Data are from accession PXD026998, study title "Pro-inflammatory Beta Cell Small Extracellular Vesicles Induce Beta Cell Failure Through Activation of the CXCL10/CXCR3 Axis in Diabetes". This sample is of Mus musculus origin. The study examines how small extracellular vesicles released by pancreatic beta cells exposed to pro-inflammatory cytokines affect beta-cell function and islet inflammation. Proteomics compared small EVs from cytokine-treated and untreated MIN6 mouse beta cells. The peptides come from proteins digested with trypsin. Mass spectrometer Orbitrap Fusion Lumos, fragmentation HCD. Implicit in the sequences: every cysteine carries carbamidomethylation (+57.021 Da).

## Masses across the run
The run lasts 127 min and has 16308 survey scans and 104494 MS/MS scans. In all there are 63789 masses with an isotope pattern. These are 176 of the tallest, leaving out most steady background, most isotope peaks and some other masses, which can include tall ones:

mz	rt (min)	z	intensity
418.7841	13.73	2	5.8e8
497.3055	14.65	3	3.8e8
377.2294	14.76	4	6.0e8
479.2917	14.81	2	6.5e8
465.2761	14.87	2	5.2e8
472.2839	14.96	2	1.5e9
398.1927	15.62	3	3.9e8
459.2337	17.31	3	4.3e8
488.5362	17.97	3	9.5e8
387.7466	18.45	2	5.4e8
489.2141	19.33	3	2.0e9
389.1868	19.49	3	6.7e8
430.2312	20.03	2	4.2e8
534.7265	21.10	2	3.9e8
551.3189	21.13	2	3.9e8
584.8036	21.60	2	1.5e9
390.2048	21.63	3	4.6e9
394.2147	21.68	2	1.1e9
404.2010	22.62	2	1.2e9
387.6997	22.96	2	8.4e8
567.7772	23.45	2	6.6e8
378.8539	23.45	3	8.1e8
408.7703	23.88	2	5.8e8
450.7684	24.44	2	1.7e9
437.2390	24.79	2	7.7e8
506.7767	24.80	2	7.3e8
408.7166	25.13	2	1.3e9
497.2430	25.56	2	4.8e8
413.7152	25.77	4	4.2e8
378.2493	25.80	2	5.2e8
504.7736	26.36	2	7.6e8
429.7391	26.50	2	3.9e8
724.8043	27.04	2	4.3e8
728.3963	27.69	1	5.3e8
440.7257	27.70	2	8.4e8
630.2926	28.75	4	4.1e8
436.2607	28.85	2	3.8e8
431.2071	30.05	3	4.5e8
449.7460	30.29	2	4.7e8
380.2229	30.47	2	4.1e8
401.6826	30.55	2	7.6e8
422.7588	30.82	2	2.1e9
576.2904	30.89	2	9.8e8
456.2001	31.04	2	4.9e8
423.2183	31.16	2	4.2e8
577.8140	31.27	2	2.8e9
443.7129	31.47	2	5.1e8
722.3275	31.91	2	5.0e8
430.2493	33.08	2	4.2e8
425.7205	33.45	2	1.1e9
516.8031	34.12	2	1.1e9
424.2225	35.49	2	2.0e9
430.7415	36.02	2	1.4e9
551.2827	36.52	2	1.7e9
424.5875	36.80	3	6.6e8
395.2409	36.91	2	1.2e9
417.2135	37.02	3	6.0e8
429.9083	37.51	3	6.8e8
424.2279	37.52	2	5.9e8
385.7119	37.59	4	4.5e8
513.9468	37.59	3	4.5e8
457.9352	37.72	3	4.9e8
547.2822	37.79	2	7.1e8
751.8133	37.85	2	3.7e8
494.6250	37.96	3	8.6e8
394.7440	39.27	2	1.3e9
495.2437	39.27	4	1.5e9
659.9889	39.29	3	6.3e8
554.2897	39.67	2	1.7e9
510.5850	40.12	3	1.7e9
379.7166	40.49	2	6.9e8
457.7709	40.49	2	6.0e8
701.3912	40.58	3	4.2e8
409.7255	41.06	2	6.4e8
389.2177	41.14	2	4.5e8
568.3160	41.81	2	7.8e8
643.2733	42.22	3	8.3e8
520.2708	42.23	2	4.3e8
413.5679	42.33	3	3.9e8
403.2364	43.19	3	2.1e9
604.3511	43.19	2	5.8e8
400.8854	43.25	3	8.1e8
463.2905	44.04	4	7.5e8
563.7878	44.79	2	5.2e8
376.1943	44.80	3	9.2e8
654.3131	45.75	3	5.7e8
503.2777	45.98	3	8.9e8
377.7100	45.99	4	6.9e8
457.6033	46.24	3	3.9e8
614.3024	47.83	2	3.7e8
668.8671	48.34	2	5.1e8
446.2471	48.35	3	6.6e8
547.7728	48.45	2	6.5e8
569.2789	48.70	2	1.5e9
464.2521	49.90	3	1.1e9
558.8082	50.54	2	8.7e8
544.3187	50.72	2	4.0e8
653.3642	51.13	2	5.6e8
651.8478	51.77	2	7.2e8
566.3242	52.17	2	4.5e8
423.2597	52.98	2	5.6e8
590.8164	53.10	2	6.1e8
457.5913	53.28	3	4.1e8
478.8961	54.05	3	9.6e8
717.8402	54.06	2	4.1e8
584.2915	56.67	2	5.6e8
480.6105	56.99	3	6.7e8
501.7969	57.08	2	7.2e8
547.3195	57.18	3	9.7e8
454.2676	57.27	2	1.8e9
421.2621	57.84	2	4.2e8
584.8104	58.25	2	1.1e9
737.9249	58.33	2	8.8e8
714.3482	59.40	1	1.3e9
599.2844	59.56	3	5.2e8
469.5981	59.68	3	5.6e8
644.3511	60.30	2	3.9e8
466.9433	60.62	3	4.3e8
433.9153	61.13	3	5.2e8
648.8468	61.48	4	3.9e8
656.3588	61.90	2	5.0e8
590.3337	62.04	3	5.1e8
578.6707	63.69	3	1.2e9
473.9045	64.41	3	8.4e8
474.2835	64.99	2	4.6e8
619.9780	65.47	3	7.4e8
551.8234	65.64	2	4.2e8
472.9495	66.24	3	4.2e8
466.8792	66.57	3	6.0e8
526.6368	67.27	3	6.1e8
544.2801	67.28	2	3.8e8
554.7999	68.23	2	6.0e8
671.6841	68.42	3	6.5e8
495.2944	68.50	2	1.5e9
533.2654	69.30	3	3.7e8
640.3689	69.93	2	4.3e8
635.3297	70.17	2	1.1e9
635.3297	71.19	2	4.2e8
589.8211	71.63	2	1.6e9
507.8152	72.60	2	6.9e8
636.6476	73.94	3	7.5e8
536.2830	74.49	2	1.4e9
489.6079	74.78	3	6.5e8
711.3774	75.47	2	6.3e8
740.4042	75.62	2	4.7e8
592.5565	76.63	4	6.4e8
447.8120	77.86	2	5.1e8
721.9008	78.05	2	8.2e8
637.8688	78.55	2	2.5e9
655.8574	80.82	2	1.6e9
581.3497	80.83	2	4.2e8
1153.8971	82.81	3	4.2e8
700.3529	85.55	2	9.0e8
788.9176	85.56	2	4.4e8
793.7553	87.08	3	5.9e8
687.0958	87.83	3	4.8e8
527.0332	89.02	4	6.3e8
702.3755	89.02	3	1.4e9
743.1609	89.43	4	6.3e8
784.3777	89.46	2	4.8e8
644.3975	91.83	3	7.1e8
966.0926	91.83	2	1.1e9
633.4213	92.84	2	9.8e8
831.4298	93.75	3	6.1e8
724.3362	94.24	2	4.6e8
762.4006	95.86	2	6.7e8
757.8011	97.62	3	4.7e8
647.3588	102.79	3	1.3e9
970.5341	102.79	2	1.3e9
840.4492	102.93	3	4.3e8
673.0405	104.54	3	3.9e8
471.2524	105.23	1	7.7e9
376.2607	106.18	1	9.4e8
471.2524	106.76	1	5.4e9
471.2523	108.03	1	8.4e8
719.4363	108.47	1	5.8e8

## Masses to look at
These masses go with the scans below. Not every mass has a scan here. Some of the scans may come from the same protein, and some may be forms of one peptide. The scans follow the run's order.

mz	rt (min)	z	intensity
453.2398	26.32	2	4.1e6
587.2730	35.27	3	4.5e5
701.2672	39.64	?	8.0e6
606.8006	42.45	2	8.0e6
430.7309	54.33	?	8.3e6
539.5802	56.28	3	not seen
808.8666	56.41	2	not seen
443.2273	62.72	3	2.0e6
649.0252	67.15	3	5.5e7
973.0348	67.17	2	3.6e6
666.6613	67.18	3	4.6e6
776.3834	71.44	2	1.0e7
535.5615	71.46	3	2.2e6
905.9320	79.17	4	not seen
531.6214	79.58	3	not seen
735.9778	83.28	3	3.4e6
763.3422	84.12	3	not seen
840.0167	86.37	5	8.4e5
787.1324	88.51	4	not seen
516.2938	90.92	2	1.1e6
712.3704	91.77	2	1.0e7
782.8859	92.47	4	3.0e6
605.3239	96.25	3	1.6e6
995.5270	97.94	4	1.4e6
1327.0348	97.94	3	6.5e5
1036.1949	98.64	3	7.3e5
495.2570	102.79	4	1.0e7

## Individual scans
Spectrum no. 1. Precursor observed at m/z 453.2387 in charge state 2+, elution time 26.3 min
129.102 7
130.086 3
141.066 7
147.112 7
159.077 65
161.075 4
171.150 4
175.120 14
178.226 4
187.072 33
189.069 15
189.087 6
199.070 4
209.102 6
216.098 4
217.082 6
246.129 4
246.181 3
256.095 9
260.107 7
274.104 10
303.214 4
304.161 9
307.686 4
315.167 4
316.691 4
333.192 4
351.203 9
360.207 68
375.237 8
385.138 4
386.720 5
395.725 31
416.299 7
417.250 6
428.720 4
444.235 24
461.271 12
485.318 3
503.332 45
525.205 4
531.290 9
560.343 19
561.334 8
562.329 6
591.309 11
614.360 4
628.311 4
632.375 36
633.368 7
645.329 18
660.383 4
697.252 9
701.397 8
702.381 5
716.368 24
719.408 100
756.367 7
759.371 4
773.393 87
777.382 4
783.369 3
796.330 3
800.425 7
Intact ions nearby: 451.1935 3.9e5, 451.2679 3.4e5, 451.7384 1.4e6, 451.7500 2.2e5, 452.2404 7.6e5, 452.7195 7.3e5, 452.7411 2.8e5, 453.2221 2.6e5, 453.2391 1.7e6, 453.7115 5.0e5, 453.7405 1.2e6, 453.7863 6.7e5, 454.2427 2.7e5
Candidate peptides:
1) DASESLRK (confidence 99%)
Protein: Clathrin heavy chain 1 (Cltc, Q68FD5)
Matched peaks: 129.102 is y1-H2O; 130.086 is y1-NH3; 147.112 is y1; 159.077 is a2; 187.072 is b2; 189.087 is int(SE-CO); 199.070 is int(SE-H2O); 217.082 is int(SE); 256.095 is b3-H2O; 274.104 is b3; 303.214 is y2; 307.686 is y5-H2O^2; 316.691 is y5^2; 351.203 is y6-H2O^2; 360.207 is y6^2; 385.138 is b4-H2O; 386.720 is y7-H2O^2; 395.725 is y7^2; 416.299 is y3; 444.235 is prec-H2O^2; 485.318 is y4-H2O; 503.332 is y4; 614.360 is y5-H2O; 632.375 is y5; 701.397 is y6-H2O; 702.381 is y6-NH3; 719.408 is y6; 759.371 is b7

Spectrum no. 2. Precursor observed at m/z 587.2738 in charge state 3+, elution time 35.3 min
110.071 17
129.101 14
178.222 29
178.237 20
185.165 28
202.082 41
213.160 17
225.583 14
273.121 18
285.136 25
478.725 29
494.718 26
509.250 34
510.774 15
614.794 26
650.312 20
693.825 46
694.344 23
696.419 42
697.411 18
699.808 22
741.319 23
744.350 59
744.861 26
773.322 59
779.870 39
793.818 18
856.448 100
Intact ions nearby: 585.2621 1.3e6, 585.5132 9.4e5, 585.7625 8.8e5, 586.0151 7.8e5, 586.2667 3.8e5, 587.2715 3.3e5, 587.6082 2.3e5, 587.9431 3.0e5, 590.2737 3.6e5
Candidate peptides:
1) NSATSADEQPHIGNYR (confidence 90%)
Protein: Serine/threonine-protein kinase MARK2 (Mark2, Q05512)
Matched peaks: 110.071 is immonium H; 202.082 is b2; 273.121 is b3; 509.250 is y4; 614.794 is y10^2; 650.312 is y11^2; 693.825 is y12^2; 744.350 is y13^2; 779.870 is y14^2; 856.448 is y7

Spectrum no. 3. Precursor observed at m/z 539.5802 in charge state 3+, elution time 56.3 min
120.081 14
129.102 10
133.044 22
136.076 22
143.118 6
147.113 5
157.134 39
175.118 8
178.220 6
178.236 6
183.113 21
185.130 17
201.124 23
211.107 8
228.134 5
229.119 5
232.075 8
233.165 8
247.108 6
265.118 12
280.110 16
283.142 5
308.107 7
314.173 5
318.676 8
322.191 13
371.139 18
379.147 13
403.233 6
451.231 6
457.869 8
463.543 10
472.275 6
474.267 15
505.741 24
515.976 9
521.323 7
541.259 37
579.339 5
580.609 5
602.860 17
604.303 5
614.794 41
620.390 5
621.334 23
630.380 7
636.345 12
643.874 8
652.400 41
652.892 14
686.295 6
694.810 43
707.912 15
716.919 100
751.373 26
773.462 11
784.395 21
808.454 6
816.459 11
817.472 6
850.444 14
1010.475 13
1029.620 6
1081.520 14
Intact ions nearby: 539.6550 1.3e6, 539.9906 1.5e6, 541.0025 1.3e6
Candidate peptides:
1) EVCFACVDGKEFR (confidence 99%)
Protein: Clathrin heavy chain 1 (Cltc, Q68FD5)
Matched peaks: 120.081 is immonium F; 133.044 is immonium C(cam); 175.118 is y1; 201.124 is a2; 211.107 is b2-H2O; 229.119 is b2; 318.676 is y5^2; 322.191 is y2; 371.139 is b3-H2O; 379.147 is int(CFA); 451.231 is y3; 463.543 is y11^3; 505.741 is y8^2; 541.259 is y9^2; 614.794 is y10^2; 636.345 is y5; 686.295 is y11-NH3^2; 694.810 is y11^2; 751.373 is y6; 850.444 is y7; 1010.475 is y8; 1081.520 is y9

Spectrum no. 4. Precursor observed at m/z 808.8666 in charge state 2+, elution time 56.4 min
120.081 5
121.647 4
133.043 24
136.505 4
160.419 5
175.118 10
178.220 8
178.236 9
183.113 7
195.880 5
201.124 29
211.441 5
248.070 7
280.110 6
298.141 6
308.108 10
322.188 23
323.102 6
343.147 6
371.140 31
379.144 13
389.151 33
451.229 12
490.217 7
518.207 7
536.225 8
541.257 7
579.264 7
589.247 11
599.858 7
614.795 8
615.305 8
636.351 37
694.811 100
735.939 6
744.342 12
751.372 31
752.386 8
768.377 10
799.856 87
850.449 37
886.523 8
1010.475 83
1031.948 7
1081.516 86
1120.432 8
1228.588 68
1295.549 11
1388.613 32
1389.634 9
The same neutral mass as scan 3, in a different charge state and at about the same time. Shared peaks include scan 3's y5, y6, y7, y8, y9, y9^2, y10^2 and y11^2.
Candidate peptides:
1) EVCFACVDGKEFR (confidence 99%)
Protein: Clathrin heavy chain 1 (Cltc, Q68FD5)
Matched peaks: 120.081 is immonium F; 133.043 is immonium C(cam); 175.118 is y1; 201.124 is a2; 308.108 is int(CF); 322.188 is y2; 371.140 is b3-H2O; 379.144 is int(CFA); 389.151 is b3; 451.229 is y3; 518.207 is b4-H2O; 536.225 is b4; 541.257 is y9^2; 589.247 is b5-H2O; 614.795 is y10^2; 636.351 is y5; 694.811 is y11^2; 744.342 is y12^2; 751.372 is y6; 799.856 is prec-H2O^2; 850.449 is y7; 1010.475 is y8; 1081.516 is y9; 1228.588 is y10; 1295.549 is b11; 1388.613 is y11

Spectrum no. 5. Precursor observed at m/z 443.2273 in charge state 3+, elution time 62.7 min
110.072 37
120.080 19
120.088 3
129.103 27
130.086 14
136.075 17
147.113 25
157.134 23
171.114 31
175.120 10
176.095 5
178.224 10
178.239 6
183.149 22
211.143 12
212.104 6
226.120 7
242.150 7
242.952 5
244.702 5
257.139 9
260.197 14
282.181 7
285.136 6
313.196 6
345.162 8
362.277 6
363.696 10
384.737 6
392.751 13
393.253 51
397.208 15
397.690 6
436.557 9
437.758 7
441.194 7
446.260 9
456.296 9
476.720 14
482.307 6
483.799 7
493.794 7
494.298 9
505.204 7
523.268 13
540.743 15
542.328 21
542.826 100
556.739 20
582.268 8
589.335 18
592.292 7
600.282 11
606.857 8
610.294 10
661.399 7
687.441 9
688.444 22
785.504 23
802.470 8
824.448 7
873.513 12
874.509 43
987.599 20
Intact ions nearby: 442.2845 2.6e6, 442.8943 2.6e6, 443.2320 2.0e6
Candidate peptides: unassigned

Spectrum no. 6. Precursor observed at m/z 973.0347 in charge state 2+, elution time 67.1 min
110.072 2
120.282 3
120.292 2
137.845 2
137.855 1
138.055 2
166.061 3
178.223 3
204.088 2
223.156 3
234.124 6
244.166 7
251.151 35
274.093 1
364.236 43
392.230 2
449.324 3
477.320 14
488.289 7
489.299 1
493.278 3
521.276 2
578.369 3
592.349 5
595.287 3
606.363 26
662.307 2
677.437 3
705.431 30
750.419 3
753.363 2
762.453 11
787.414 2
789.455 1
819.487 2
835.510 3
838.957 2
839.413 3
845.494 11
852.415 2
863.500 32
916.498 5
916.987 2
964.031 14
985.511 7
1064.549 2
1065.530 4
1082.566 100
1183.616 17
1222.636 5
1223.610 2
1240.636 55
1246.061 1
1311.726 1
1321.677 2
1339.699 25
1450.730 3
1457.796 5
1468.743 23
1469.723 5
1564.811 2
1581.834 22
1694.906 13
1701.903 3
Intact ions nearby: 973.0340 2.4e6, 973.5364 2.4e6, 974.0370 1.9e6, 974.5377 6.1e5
Candidate peptides:
1) LHIIEVGTPPTGNQPFPK (confidence 99%)
Protein: Clathrin heavy chain 1 (Cltc, Q68FD5)
Matched peaks: 110.072 is immonium H; 223.156 is a2; 244.166 is y2; 251.151 is b2; 364.236 is b3; 449.324 is a4; 477.320 is b4; 488.289 is y4; 493.278 is int(HIIE); 578.369 is a5; 595.287 is int(PPTGNQ); 606.363 is b5; 677.437 is a6; 705.431 is b6; 762.453 is b7; 787.414 is y7; 835.510 is a8; 838.957 is y16-H2O^2; 845.494 is b8-H2O; 863.500 is b8; 916.498 is y17^2; 964.031 is prec-H2O^2; 985.511 is y9; 1064.549 is y10-H2O; 1065.530 is y10-NH3; 1082.566 is y10; 1183.616 is y11; 1222.636 is y12-H2O; 1223.610 is y12-NH3; 1240.636 is y12; 1339.699 is y13; 1450.730 is y14-H2O; 1468.743 is y14; 1564.811 is y15-NH3; 1581.834 is y15; 1694.906 is y16; 1701.903 is b16

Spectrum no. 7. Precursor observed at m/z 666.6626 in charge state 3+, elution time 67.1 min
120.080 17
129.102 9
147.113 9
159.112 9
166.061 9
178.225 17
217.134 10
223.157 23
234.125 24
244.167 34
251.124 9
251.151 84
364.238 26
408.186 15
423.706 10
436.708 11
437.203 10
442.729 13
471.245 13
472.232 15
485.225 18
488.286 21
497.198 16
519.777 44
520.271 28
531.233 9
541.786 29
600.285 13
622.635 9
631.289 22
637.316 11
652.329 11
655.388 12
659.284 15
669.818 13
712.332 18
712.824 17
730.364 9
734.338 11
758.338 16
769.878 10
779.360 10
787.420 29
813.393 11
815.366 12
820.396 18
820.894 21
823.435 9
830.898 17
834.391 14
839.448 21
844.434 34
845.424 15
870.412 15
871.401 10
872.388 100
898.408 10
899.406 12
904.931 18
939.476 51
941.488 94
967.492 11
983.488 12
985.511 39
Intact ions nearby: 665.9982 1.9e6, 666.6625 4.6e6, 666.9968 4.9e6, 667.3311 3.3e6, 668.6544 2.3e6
Compared with scan 6, this peptide measures about 52.91 Da heavier. Shared peaks include that scan's b2, b3, y2, y4, y7 and y9. Shifted by that mass: scan 6's b5 to 659.284, b6 to 758.338, b7 to 815.366.
Candidate peptides:
1) LHIIEVGTPPTGNQPFPK + an iron(III) ion in place of three protons (+52.911 Da) (site open) (confidence 90%)
Protein: Clathrin heavy chain 1 (Cltc, Q68FD5)
Matched peaks: 120.080 is immonium F; 129.102 is y1-H2O; 147.113 is y1; 223.157 is a2; 244.167 is y2; 251.151 is b2; 364.238 is b3; 408.186 is b7^2; 488.286 is y4; 541.786 is y10^2; 659.284 is b5; 758.338 is b6; 787.420 is y7; 815.366 is b7; 898.408 is b8-H2O; 899.406 is b8-H2O 13C; 967.492 is y9-H2O; 985.511 is y9

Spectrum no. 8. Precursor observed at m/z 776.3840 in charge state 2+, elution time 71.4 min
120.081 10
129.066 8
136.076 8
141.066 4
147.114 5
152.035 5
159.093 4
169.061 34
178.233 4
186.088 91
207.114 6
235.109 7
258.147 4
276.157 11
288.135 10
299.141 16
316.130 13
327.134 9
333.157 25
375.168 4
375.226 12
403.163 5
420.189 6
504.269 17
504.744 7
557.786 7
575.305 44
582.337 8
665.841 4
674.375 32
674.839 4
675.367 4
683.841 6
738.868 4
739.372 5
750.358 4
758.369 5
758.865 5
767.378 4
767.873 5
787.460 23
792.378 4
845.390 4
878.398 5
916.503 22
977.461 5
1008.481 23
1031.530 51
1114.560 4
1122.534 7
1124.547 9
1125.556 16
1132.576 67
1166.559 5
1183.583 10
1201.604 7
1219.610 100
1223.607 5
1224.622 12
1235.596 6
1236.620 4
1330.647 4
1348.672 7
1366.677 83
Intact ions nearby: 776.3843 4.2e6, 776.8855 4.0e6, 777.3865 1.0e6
Candidate peptides:
1) GQFSTDELVAEVEK (confidence 99%)
Protein: Clathrin heavy chain 1 (Cltc, Q68FD5)
Matched peaks: 120.081 is immonium F; 147.114 is y1; 169.061 is b2-NH3; 186.088 is b2; 207.114 is int(FS-CO); 235.109 is int(FS); 258.147 is y2-H2O; 276.157 is y2; 316.130 is b3-NH3; 333.157 is b3; 375.226 is y3; 403.163 is b4-NH3; 420.189 is b4; 504.269 is y4; 557.786 is y10-H2O^2; 575.305 is y5; 674.375 is y6; 674.839 is y12-H2O^2; 683.841 is y12^2; 738.868 is y13-H2O^2; 739.372 is y13-H2O^2 13C; 767.378 is prec-H2O^2; 767.873 is prec-NH3^2; 787.460 is y7; 878.398 is b8; 916.503 is y8; 977.461 is b9; 1031.530 is y9; 1114.560 is y10-H2O; 1132.576 is y10; 1201.604 is y11-H2O; 1219.610 is y11; 1348.672 is y12-H2O; 1366.677 is y12

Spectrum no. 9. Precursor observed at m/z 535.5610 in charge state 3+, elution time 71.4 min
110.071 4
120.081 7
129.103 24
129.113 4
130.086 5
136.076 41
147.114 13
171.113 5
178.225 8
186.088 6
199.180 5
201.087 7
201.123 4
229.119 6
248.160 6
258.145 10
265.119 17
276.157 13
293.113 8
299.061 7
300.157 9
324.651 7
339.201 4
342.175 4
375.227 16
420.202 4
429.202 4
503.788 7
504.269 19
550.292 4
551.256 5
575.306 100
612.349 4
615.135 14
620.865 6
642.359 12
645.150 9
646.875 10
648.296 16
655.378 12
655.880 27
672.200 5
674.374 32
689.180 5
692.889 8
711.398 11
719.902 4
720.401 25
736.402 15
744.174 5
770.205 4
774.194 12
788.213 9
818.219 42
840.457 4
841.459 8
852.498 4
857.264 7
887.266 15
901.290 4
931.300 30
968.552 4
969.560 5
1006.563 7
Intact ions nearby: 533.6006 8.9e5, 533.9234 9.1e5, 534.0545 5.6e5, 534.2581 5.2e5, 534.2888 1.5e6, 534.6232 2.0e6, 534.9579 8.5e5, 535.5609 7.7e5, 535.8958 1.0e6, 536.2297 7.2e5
Compared with scan 8, this peptide measures about 52.91 Da heavier. The peaks in common include that scan's b2, y1, y2, y3, y4, y5 and y6. Moved by the same mass: scan 8's b8 to 931.300.
Candidate peptides:
1) GQFSTDELVAEVEK, carrying an iron(III) ion in place of three protons (+52.911 Da) at an undetermined site (confidence 90%)
Protein: Clathrin heavy chain 1 (Cltc, Q68FD5)
Matched peaks: 120.081 is immonium F; 129.103 is y1-H2O; 130.086 is y1-NH3; 147.114 is y1; 186.088 is b2; 258.145 is y2-H2O; 276.157 is y2; 300.157 is int(VAE); 375.227 is y3; 429.202 is int(AEVE); 504.269 is y4; 575.306 is y5; 674.374 is y6; 689.180 is b6; 818.219 is b7; 931.300 is b8

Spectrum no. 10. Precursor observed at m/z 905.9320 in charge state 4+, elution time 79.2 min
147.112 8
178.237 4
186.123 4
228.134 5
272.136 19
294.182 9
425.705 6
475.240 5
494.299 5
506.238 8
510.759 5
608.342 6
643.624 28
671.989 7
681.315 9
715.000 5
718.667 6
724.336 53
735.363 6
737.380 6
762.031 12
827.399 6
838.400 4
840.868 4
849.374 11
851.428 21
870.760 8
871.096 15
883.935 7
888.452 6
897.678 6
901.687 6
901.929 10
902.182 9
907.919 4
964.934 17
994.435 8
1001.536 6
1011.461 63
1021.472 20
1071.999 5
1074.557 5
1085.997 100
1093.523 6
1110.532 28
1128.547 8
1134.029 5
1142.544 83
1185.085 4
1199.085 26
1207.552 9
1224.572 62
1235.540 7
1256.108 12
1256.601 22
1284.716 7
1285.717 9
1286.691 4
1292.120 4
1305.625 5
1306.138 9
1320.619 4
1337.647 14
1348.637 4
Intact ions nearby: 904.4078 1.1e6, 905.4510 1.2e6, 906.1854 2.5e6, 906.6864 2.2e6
Candidate peptides:
1) RDPHLACVAYERGQCDLELINVCNENSLFK (confidence 99%)
Protein: Clathrin heavy chain 1 (Cltc, Q68FD5)
Matched peaks: 147.112 is y1; 228.134 is int(IN); 272.136 is b2; 294.182 is y2; 425.705 is b7^2; 475.240 is b8^2; 494.299 is y4; 506.238 is int(YERG); 510.759 is b9^2; 608.342 is y5; 643.624 is b16^3; 681.315 is b17^3; 724.336 is b18^3; 737.380 is y6; 762.031 is b19^3; 827.399 is b14^2; 851.428 is y7; 870.760 is b22^3; 871.096 is b22^3 13C; 901.687 is prec-NH3^4; 964.934 is b16^2; 994.435 is y8-NH3; 1011.461 is y8; 1021.472 is b17^2; 1085.997 is b18^2; 1110.532 is y9; 1134.029 is b19-NH3^2; 1142.544 is b19^2; 1199.085 is b20^2; 1207.552 is y10-NH3; 1224.572 is y10; 1256.108 is b21^2; 1256.601 is b21^2 13C; 1292.120 is y21-H2O^2; 1305.625 is b22^2; 1320.619 is y11-NH3; 1337.647 is y11

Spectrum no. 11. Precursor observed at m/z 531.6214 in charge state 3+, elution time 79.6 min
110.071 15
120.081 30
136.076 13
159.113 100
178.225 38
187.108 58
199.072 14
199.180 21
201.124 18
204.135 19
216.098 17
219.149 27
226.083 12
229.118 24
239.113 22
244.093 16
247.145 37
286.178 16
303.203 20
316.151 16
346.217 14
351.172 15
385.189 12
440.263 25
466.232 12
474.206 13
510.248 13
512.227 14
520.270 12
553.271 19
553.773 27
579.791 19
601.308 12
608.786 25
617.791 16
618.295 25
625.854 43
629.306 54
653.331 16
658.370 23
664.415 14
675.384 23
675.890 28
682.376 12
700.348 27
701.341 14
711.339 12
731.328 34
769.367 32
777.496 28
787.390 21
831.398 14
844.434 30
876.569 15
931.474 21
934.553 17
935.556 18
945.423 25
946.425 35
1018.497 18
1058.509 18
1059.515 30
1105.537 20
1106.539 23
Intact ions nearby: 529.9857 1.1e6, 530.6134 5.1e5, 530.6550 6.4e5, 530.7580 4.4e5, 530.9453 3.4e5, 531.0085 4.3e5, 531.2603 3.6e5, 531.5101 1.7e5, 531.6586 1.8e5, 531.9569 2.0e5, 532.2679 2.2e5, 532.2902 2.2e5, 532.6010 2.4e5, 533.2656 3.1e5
Candidate peptides:
1) NEVDMQVLHLLGPK (confidence 50%)
Protein: Glutamine--tRNA ligase (Qars1, Q8BML9), if the peptide is right
Matched peaks: 110.071 is immonium H; 216.098 is a2; 226.083 is b2-H2O; 244.093 is b2; 625.854 is y11^2; 664.415 is y6; 675.384 is y12^2; 675.890 is y12^2 13C; 777.496 is y7; 876.569 is y8
Likely interfering peptide: HTFSGVASVESSSGEAFHVGK (4+, m/z 530.76): 204.135 is y2; 239.113 is b2; 303.203 is y3; 440.263 is y4; 629.306 is b6; 658.370 is y6; 700.348 is b7; 844.434 is y8; 1018.497 is y10; 1105.537 is y11

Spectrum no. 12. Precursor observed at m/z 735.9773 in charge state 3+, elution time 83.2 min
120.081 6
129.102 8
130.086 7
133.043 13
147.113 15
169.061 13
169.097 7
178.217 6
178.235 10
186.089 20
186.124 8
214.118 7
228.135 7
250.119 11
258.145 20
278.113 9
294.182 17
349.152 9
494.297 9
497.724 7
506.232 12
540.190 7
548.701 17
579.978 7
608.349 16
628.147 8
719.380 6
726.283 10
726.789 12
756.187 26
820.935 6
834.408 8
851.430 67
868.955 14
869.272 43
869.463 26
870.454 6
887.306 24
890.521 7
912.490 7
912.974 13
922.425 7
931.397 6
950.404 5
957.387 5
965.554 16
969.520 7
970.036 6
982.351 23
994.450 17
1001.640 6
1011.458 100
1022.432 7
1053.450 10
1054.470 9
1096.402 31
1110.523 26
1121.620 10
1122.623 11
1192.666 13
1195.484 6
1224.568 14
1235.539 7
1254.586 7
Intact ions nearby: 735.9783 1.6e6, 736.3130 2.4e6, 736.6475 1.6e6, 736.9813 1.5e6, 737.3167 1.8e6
Compared with scan 10, this peptide measures about 1414.79 Da lighter. The peaks in common include that scan's y1, y2, y4, y5, y7, y8, y9 and y10.
Candidate peptides:
1) GQCDLELINVCNENSLFK + an iron(III) ion in place of three protons (+52.911 Da) (site open) (confidence 90%)
Protein: Clathrin heavy chain 1 (Cltc, Q68FD5)
Matched peaks: 120.081 is immonium F; 129.102 is y1-H2O; 130.086 is y1-NH3; 133.043 is immonium C(cam); 147.113 is y1; 169.061 is b2-NH3; 186.089 is b2; 186.124 is int(NV-CO); 214.118 is int(NV); 228.135 is int(IN); 294.182 is y2; 494.297 is y4; 497.724 is y8-NH3^2; 506.232 is y8^2; 608.349 is y5; 719.380 is y6-H2O; 756.187 is b6; 834.408 is y7-NH3; 851.430 is y7; 869.272 is b7; 982.351 is b8; 1011.458 is y8; 1096.402 is b9; 1110.523 is y9; 1195.484 is b10; 1224.568 is y10

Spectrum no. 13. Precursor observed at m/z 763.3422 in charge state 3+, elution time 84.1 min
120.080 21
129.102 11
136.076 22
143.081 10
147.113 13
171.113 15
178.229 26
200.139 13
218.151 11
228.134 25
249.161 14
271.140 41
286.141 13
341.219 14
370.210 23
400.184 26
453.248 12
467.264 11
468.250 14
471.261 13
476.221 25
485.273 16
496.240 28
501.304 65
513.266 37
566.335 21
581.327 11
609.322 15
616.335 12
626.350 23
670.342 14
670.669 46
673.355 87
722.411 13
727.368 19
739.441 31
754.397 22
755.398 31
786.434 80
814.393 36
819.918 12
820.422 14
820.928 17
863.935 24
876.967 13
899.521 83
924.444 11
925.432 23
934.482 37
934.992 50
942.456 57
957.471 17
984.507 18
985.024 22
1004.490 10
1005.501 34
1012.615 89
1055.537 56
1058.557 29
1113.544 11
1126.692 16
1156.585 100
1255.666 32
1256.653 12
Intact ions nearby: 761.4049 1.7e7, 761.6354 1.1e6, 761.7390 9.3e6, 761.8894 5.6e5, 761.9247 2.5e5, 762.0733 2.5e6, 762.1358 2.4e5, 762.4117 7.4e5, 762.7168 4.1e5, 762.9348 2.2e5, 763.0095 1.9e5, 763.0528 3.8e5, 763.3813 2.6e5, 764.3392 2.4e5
Candidate peptides: not identified
Seems to contain ions of: GDINILLIGDPSVAK (2+, m/z 762.94): 147.113 is y1; 218.151 is y2; 286.141 is b3; 400.184 is b4; 501.304 is y5; 513.266 is b5; 626.350 is b6; 673.355 is y7; 786.434 is y8; 899.521 is y9

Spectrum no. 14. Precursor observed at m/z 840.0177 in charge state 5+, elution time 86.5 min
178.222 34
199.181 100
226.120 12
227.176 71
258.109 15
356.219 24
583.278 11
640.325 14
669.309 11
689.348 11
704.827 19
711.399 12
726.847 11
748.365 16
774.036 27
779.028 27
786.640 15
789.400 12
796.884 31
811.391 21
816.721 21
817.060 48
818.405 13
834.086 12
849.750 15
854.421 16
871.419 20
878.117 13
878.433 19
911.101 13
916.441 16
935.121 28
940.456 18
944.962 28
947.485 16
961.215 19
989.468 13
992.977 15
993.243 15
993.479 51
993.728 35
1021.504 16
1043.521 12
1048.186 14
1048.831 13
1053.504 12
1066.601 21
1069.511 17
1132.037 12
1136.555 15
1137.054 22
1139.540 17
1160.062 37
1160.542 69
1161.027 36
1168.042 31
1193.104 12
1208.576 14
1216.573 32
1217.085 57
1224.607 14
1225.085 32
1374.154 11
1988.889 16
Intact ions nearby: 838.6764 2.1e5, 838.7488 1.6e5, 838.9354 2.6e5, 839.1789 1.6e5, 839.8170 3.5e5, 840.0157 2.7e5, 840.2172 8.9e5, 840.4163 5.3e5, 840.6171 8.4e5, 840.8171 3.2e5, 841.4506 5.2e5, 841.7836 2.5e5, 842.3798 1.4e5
Candidate peptides:
1) LLEMNLMHAPQVADAILGNQM[Oxidation]FTHYDRAHIAQLCEK picked at isotope +1 (confidence 65%)
2) LLEMNLM[Oxidation]HAPQVADAILGNQMFTHYDRAHIAQLCEK picked at isotope +1 (confidence 10%)
3) LLEM[Oxidation]NLMHAPQVADAILGNQMFTHYDRAHIAQLCEK picked at isotope +1 (confidence 10%)
Positional isomers that this scan does not fully resolve.
Protein: Clathrin heavy chain 1 (Cltc, Q68FD5)
Matched peaks (first sequence): 199.181 is a2; 227.176 is b2; 258.109 is int(ADA); 356.219 is b3; 689.348 is b12^2; 748.365 is y6; 779.028 is y19^3; 816.721 is y20^3; 817.060 is y20^3 13C; 854.421 is y21^3; 871.419 is y14^2; 916.441 is y23^3; 944.962 is y15^2; 1048.186 is y27^3; 1139.540 is y18^2; 1168.042 is y19^2; 1374.154 is y23^2

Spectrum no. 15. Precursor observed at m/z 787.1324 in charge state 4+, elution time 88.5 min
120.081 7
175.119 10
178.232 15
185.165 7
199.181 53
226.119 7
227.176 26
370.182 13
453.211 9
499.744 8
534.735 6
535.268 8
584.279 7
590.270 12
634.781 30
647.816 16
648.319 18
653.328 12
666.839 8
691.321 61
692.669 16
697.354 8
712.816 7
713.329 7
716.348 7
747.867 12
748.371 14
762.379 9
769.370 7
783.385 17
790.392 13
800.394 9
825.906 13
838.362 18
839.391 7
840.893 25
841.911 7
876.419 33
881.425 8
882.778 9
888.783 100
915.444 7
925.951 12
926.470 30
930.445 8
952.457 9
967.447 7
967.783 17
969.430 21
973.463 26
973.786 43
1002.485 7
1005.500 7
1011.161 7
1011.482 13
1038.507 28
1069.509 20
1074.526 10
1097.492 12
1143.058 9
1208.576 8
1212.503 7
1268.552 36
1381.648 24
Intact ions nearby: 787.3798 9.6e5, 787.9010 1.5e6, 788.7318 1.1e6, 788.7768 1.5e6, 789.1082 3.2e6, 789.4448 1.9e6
Candidate peptides:
1) LLEM[Oxidation]NLMHAPQVADAILGNQMFTHYDR picked at isotope +1 (confidence 85%)
Protein: Clathrin heavy chain 1 (Cltc, Q68FD5)
Matched peaks: 120.081 is immonium F; 175.119 is y1; 199.181 is a2; 226.119 is int(PQ); 227.176 is b2; 453.211 is y3; 499.744 is b8^2; 535.268 is b9^2; 590.270 is y4; 634.781 is y10^2; 647.816 is b11^2; 648.319 is b11^2 13C; 691.321 is y5; 692.669 is y18^3; 697.354 is b12^2; 716.348 is y19^3; 747.867 is y12^2; 748.371 is y12^2 13C; 783.385 is y13^2; 790.392 is b14^2; 825.906 is b15^2; 840.893 is y14^2; 876.419 is y15^2; 881.425 is y23^3; 925.951 is y16^2; 930.445 is y24^3; 952.457 is b25^3; 969.430 is y7; 973.463 is y25^3; 1011.161 is y26^3; 1038.507 is y18^2; 1069.509 is b9; 1097.492 is y8; 1268.552 is y10; 1381.648 is y11

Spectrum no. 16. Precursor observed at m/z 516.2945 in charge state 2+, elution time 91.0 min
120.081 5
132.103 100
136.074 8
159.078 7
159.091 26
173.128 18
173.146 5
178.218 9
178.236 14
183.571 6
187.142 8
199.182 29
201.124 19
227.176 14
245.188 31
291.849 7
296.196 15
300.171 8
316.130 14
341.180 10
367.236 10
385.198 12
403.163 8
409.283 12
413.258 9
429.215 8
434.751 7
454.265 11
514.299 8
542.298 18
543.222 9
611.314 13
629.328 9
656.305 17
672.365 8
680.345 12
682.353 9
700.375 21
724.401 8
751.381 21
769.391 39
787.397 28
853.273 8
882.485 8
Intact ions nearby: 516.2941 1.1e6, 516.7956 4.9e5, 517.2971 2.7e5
Candidate peptides:
1) ILWESASLL (confidence 99%)
Matched peaks: 132.103 is y1; 159.078 is int(SA); 159.091 is immonium W; 173.128 is int(SL-CO); 199.182 is a2; 201.124 is int(SL); 227.176 is b2; 245.188 is y2; 300.171 is int(LW); 316.130 is int(WE); 403.163 is int(WES); 413.258 is b3; 429.215 is int(LWE); 542.298 is b4; 611.314 is b5-H2O; 629.328 is b5; 682.353 is b6-H2O; 700.375 is b6; 769.391 is b7-H2O; 787.397 is b7; 882.485 is b8-H2O

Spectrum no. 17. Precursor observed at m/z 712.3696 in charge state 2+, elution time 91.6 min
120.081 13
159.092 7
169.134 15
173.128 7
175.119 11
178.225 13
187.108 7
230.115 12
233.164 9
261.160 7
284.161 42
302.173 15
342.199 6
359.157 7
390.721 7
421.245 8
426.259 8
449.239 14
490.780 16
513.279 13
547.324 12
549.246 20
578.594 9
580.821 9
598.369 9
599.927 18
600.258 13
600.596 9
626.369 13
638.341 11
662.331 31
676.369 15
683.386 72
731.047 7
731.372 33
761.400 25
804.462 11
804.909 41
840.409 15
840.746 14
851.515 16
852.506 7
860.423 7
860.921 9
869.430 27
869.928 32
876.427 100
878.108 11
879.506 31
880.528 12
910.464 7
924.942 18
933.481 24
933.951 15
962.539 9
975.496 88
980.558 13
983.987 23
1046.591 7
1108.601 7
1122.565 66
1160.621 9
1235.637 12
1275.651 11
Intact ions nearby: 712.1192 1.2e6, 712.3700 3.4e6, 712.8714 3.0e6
Candidate peptides:
1) STLFVDVLENMR (confidence 99%)
Matched peaks: 120.081 is immonium F; 175.119 is y1; 284.161 is b3-H2O; 302.173 is b3; 421.245 is a4; 449.239 is b4; 549.246 is y4; 662.331 is y5; 761.400 is y6; 876.427 is y7; 975.496 is y8; 1122.565 is y9
Likely interfering peptide: VREQLGPVTQEFWDNLEKETASLR (4+, m/z 712.12): 513.279 is b4; 547.324 is y5; 676.369 is y6; 683.386 is b6; 804.462 is y7; 879.506 is b8; 980.558 is b9; 1046.591 is y9; 1275.651 is y11

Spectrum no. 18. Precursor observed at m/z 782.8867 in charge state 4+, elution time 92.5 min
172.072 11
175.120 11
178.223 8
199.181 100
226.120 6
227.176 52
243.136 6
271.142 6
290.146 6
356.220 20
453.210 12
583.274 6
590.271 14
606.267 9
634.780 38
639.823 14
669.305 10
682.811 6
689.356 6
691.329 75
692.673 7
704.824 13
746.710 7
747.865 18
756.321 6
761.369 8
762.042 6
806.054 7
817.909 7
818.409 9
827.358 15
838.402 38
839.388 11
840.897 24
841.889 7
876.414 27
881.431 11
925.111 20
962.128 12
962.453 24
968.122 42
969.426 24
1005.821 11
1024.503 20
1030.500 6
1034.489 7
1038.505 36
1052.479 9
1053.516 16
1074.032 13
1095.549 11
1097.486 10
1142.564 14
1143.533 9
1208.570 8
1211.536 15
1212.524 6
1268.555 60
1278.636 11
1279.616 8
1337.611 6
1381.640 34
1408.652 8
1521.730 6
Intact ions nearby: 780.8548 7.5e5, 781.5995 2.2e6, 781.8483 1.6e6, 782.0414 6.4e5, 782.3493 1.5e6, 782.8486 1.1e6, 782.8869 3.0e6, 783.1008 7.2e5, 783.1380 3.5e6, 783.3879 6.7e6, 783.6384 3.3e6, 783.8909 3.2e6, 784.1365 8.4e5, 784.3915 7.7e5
Candidate peptides:
1) LLEMNLMHAPQVADAILGNQMFTHYDR (confidence 99%)
Protein: Clathrin heavy chain 1 (Cltc, Q68FD5)
Matched peaks: 172.072 is int(GN); 175.120 is y1; 199.181 is a2; 226.120 is int(PQ); 227.176 is b2; 243.136 is int(LE); 290.146 is y2; 356.220 is b3; 453.210 is y3; 590.271 is y4; 606.267 is y9^2; 634.780 is y10^2; 639.823 is b11^2; 682.811 is y11-NH3^2; 689.356 is b12^2; 692.673 is y18^3; 747.865 is y12^2; 762.042 is y20^3; 817.909 is b15^2; 818.409 is b15^2 13C; 840.897 is y14^2; 876.414 is y15^2; 881.431 is y23^3; 925.111 is y24^3; 968.122 is y25^3; 969.426 is y7; 1005.821 is y26^3; 1038.505 is y18^2; 1053.516 is b9; 1074.032 is y19^2; 1097.486 is y8; 1142.564 is y20^2; 1211.536 is y9; 1268.555 is y10; 1278.636 is b11; 1381.640 is y11

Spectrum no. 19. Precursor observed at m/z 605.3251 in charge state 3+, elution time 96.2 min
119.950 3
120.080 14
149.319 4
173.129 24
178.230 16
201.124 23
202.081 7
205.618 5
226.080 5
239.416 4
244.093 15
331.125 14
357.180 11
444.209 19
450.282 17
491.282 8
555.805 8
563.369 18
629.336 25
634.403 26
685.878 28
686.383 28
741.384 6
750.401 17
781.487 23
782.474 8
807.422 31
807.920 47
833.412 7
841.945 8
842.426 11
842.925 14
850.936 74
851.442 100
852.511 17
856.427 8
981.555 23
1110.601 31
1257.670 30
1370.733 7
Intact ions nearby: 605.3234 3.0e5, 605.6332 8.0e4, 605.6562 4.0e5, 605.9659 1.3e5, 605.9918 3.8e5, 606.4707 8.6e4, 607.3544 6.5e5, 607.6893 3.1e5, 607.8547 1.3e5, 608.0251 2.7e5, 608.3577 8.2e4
Candidate peptides:
1) ISNELFEEAFAIFRK (confidence 99%)
Protein: Clathrin heavy chain 1 (Cltc, Q68FD5)
Matched peaks: 120.080 is immonium F; 173.129 is a2; 201.124 is b2; 202.081 is int(SN); 244.093 is int(NE); 331.125 is int(SNE); 357.180 is int(NEL); 444.209 is b4; 450.282 is y3; 491.282 is y8^2; 555.805 is y9^2; 563.369 is y4; 629.336 is y10^2; 634.403 is y5; 685.878 is y11^2; 686.383 is y11^2 13C; 741.384 is y12-H2O^2; 750.401 is y12^2; 807.422 is y13^2; 807.920 is y13^2 13C; 833.412 is b7; 841.945 is y14-H2O^2; 842.426 is y14-NH3^2; 842.925 is y14-NH3^2 13C; 850.936 is y14^2; 851.442 is y14^2 13C; 852.511 is y7; 981.555 is y8; 1110.601 is y9; 1257.670 is y10; 1370.733 is y11

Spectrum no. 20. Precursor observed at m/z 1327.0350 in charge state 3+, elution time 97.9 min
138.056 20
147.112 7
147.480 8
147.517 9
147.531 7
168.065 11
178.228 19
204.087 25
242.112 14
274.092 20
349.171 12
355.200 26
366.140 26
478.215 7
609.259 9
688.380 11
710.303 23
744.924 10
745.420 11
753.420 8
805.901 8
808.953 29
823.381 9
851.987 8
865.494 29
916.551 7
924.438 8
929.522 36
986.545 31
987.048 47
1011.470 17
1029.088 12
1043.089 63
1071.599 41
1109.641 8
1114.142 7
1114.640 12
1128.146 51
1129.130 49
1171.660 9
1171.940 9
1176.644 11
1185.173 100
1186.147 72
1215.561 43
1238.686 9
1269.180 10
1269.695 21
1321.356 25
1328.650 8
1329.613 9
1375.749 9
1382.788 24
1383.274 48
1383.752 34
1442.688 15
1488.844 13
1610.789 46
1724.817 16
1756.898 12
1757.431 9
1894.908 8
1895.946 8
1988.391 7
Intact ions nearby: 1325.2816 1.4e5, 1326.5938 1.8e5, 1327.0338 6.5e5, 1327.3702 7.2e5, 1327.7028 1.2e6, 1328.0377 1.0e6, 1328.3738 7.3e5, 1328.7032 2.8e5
Candidate peptides:
1) [Acetyl]-AQILPIRFQEHLQLQNLGINPANIGFSTLTMESDK (confidence 99%)
Protein: Clathrin heavy chain 1 (Cltc, Q68FD5)
Matched peaks: 147.112 is y1; 242.112 is b2; 349.171 is y3; 355.200 is b3; 478.215 is y4; 609.259 is y5; 688.380 is b11^2; 710.303 is y6; 744.924 is b12^2; 745.420 is b12^2 13C; 805.901 is y15^2; 808.953 is b13^2; 823.381 is y7; 865.494 is b14^2; 924.438 is y8; 929.522 is b15^2; 986.545 is b16^2; 987.048 is b16^2 13C; 1011.470 is y9; 1043.089 is b17^2; 1071.599 is b18^2; 1109.641 is b9; 1128.146 is b19^2; 1176.644 is b20-NH3^2; 1185.173 is b20^2; 1215.561 is y11; 1238.686 is b10; 1321.356 is prec-NH3^3; 1328.650 is y12; 1375.749 is b11; 1382.788 is b24^2; 1442.688 is y13; 1488.844 is b12; 1610.789 is y15; 1724.817 is y16; 1894.908 is y18

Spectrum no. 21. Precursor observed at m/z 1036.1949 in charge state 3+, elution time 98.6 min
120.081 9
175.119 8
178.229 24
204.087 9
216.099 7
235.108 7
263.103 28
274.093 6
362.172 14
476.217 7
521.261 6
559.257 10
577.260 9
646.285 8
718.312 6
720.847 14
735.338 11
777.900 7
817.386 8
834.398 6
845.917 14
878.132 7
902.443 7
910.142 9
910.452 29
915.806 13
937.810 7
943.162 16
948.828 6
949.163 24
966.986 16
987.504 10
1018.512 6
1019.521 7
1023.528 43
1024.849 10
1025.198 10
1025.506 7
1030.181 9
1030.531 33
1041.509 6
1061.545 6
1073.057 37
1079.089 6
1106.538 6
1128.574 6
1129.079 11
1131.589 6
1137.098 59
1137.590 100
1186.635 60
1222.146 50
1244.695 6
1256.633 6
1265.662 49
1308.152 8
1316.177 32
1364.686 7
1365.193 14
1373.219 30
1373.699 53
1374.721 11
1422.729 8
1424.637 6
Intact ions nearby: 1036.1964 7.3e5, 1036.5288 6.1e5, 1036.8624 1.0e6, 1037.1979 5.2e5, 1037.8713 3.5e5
Candidate peptides:
1) FDVNTSAVQVLIEHIGNLDRAYEFAER (confidence 99%)
Protein: Clathrin heavy chain 1 (Cltc, Q68FD5)
Matched peaks: 120.081 is immonium F; 175.119 is y1; 216.099 is int(NT); 235.108 is a2; 263.103 is b2; 362.172 is b3; 476.217 is b4; 521.261 is y8^2; 559.257 is b5-H2O; 577.260 is b5; 646.285 is b6-H2O; 718.312 is b7-NH3; 720.847 is y12^2; 735.338 is b7; 817.386 is b8-NH3; 834.398 is b8; 845.917 is y14^2; 910.452 is y15^2; 915.806 is y24^3; 948.828 is y25^3; 966.986 is y16^2; 1023.528 is y17^2; 1030.181 is prec-H2O^3; 1030.531 is prec-NH3^3; 1041.509 is y8; 1061.545 is b10; 1073.057 is y18^2; 1128.574 is y19-NH3^2; 1129.079 is y19-NH3^2 13C; 1137.098 is y19^2; 1137.590 is y19^2 13C; 1186.635 is y20^2; 1222.146 is y21^2; 1256.633 is y22-H2O^2; 1265.662 is y22^2; 1316.177 is y23^2; 1364.686 is y24-NH3^2; 1365.193 is y24-NH3^2 13C; 1373.219 is y24^2; 1422.729 is y25^2

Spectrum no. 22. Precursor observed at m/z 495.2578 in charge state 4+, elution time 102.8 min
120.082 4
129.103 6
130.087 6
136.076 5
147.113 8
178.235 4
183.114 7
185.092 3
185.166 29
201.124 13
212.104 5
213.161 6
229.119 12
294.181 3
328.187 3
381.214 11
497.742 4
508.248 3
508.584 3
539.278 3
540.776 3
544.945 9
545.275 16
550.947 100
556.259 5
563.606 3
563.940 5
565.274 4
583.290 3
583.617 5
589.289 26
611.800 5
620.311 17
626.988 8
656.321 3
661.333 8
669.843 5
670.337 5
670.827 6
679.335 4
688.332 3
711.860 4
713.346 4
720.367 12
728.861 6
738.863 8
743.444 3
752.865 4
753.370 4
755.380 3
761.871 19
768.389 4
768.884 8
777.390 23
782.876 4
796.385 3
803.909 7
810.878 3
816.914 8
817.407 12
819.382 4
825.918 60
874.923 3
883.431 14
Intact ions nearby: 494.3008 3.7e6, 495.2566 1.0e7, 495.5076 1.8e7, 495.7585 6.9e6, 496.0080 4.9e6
Candidate peptides:
1) TTPAPSTNSVLSTSTNRSR picked at isotope +1 (confidence 80%)
Protein: Serine/threonine-protein kinase MARK2 (Mark2, Q05512), if the peptide is right
Matched peaks: 185.092 is b2-H2O; 656.321 is b7; 661.333 is y12^2; 711.860 is y13^2; 720.367 is y6; 755.380 is y14^2; 803.909 is y15^2

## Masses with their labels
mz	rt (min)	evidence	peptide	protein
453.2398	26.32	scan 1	DASESLRK	Cltc
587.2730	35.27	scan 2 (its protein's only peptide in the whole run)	NSATSADEQPHIGNYR	Mark2 (rests on one peptide)
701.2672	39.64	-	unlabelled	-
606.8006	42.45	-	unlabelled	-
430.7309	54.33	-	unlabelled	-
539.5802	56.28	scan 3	EVCFACVDGKEFR	Cltc
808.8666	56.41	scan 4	EVCFACVDGKEFR	Cltc
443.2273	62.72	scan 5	unlabelled	-
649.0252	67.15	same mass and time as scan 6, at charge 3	LHIIEVGTPPTGNQPFPK	Cltc
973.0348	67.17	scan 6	LHIIEVGTPPTGNQPFPK	Cltc
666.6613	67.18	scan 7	LHIIEVGTPPTGNQPFPK with an iron(III) ion in place of three protons (+52.911 Da) (unlocalised)	Cltc
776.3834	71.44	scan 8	GQFSTDELVAEVEK	Cltc
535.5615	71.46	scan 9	GQFSTDELVAEVEK and an iron(III) ion in place of three protons (+52.911 Da), position not fixed by the fragments	Cltc
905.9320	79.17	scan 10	RDPHLACVAYERGQCDLELINVCNENSLFK	Cltc
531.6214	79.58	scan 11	NEVDMQVLHLLGPK (uncertain)	Qars1, if the peptide is right
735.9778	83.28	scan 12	GQCDLELINVCNENSLFK with an iron(III) ion in place of three protons (+52.911 Da); the site is not settled	Cltc
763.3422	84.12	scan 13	unlabelled	-
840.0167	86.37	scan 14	LLEMNLMHAPQVADAILGNQM[Oxidation]FTHYDRAHIAQLCEK picked at isotope +1 (site uncertain)	Cltc
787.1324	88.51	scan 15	LLEM[Oxidation]NLMHAPQVADAILGNQMFTHYDR picked at isotope +1	Cltc
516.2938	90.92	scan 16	ILWESASLL	-
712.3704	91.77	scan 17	STLFVDVLENMR	-
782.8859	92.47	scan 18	LLEMNLMHAPQVADAILGNQMFTHYDR	Cltc
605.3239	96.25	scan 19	ISNELFEEAFAIFRK	Cltc
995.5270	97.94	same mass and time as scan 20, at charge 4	[Acetyl]-AQILPIRFQEHLQLQNLGINPANIGFSTLTMESDK	Cltc
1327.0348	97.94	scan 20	[Acetyl]-AQILPIRFQEHLQLQNLGINPANIGFSTLTMESDK	Cltc
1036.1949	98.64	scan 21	FDVNTSAVQVLIEHIGNLDRAYEFAER	Cltc
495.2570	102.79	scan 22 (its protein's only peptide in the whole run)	TTPAPSTNSVLSTSTNRSR picked at isotope +1 (uncertain)	Mark2, if the peptide is right (rests on one peptide)

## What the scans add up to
- Scans 1, 3, 4, 6, 7, 8, 9, 10, 12, 14, 15, 18, 19, 20 and 21: 11 peptides of Clathrin heavy chain 1 (Cltc, Q68FD5). These scans cover residues 2-36, 228-245, 584-619, 838-851, 912-941, 1060-1101, 1255-1267 and 1614-1621 of its 1675 residues.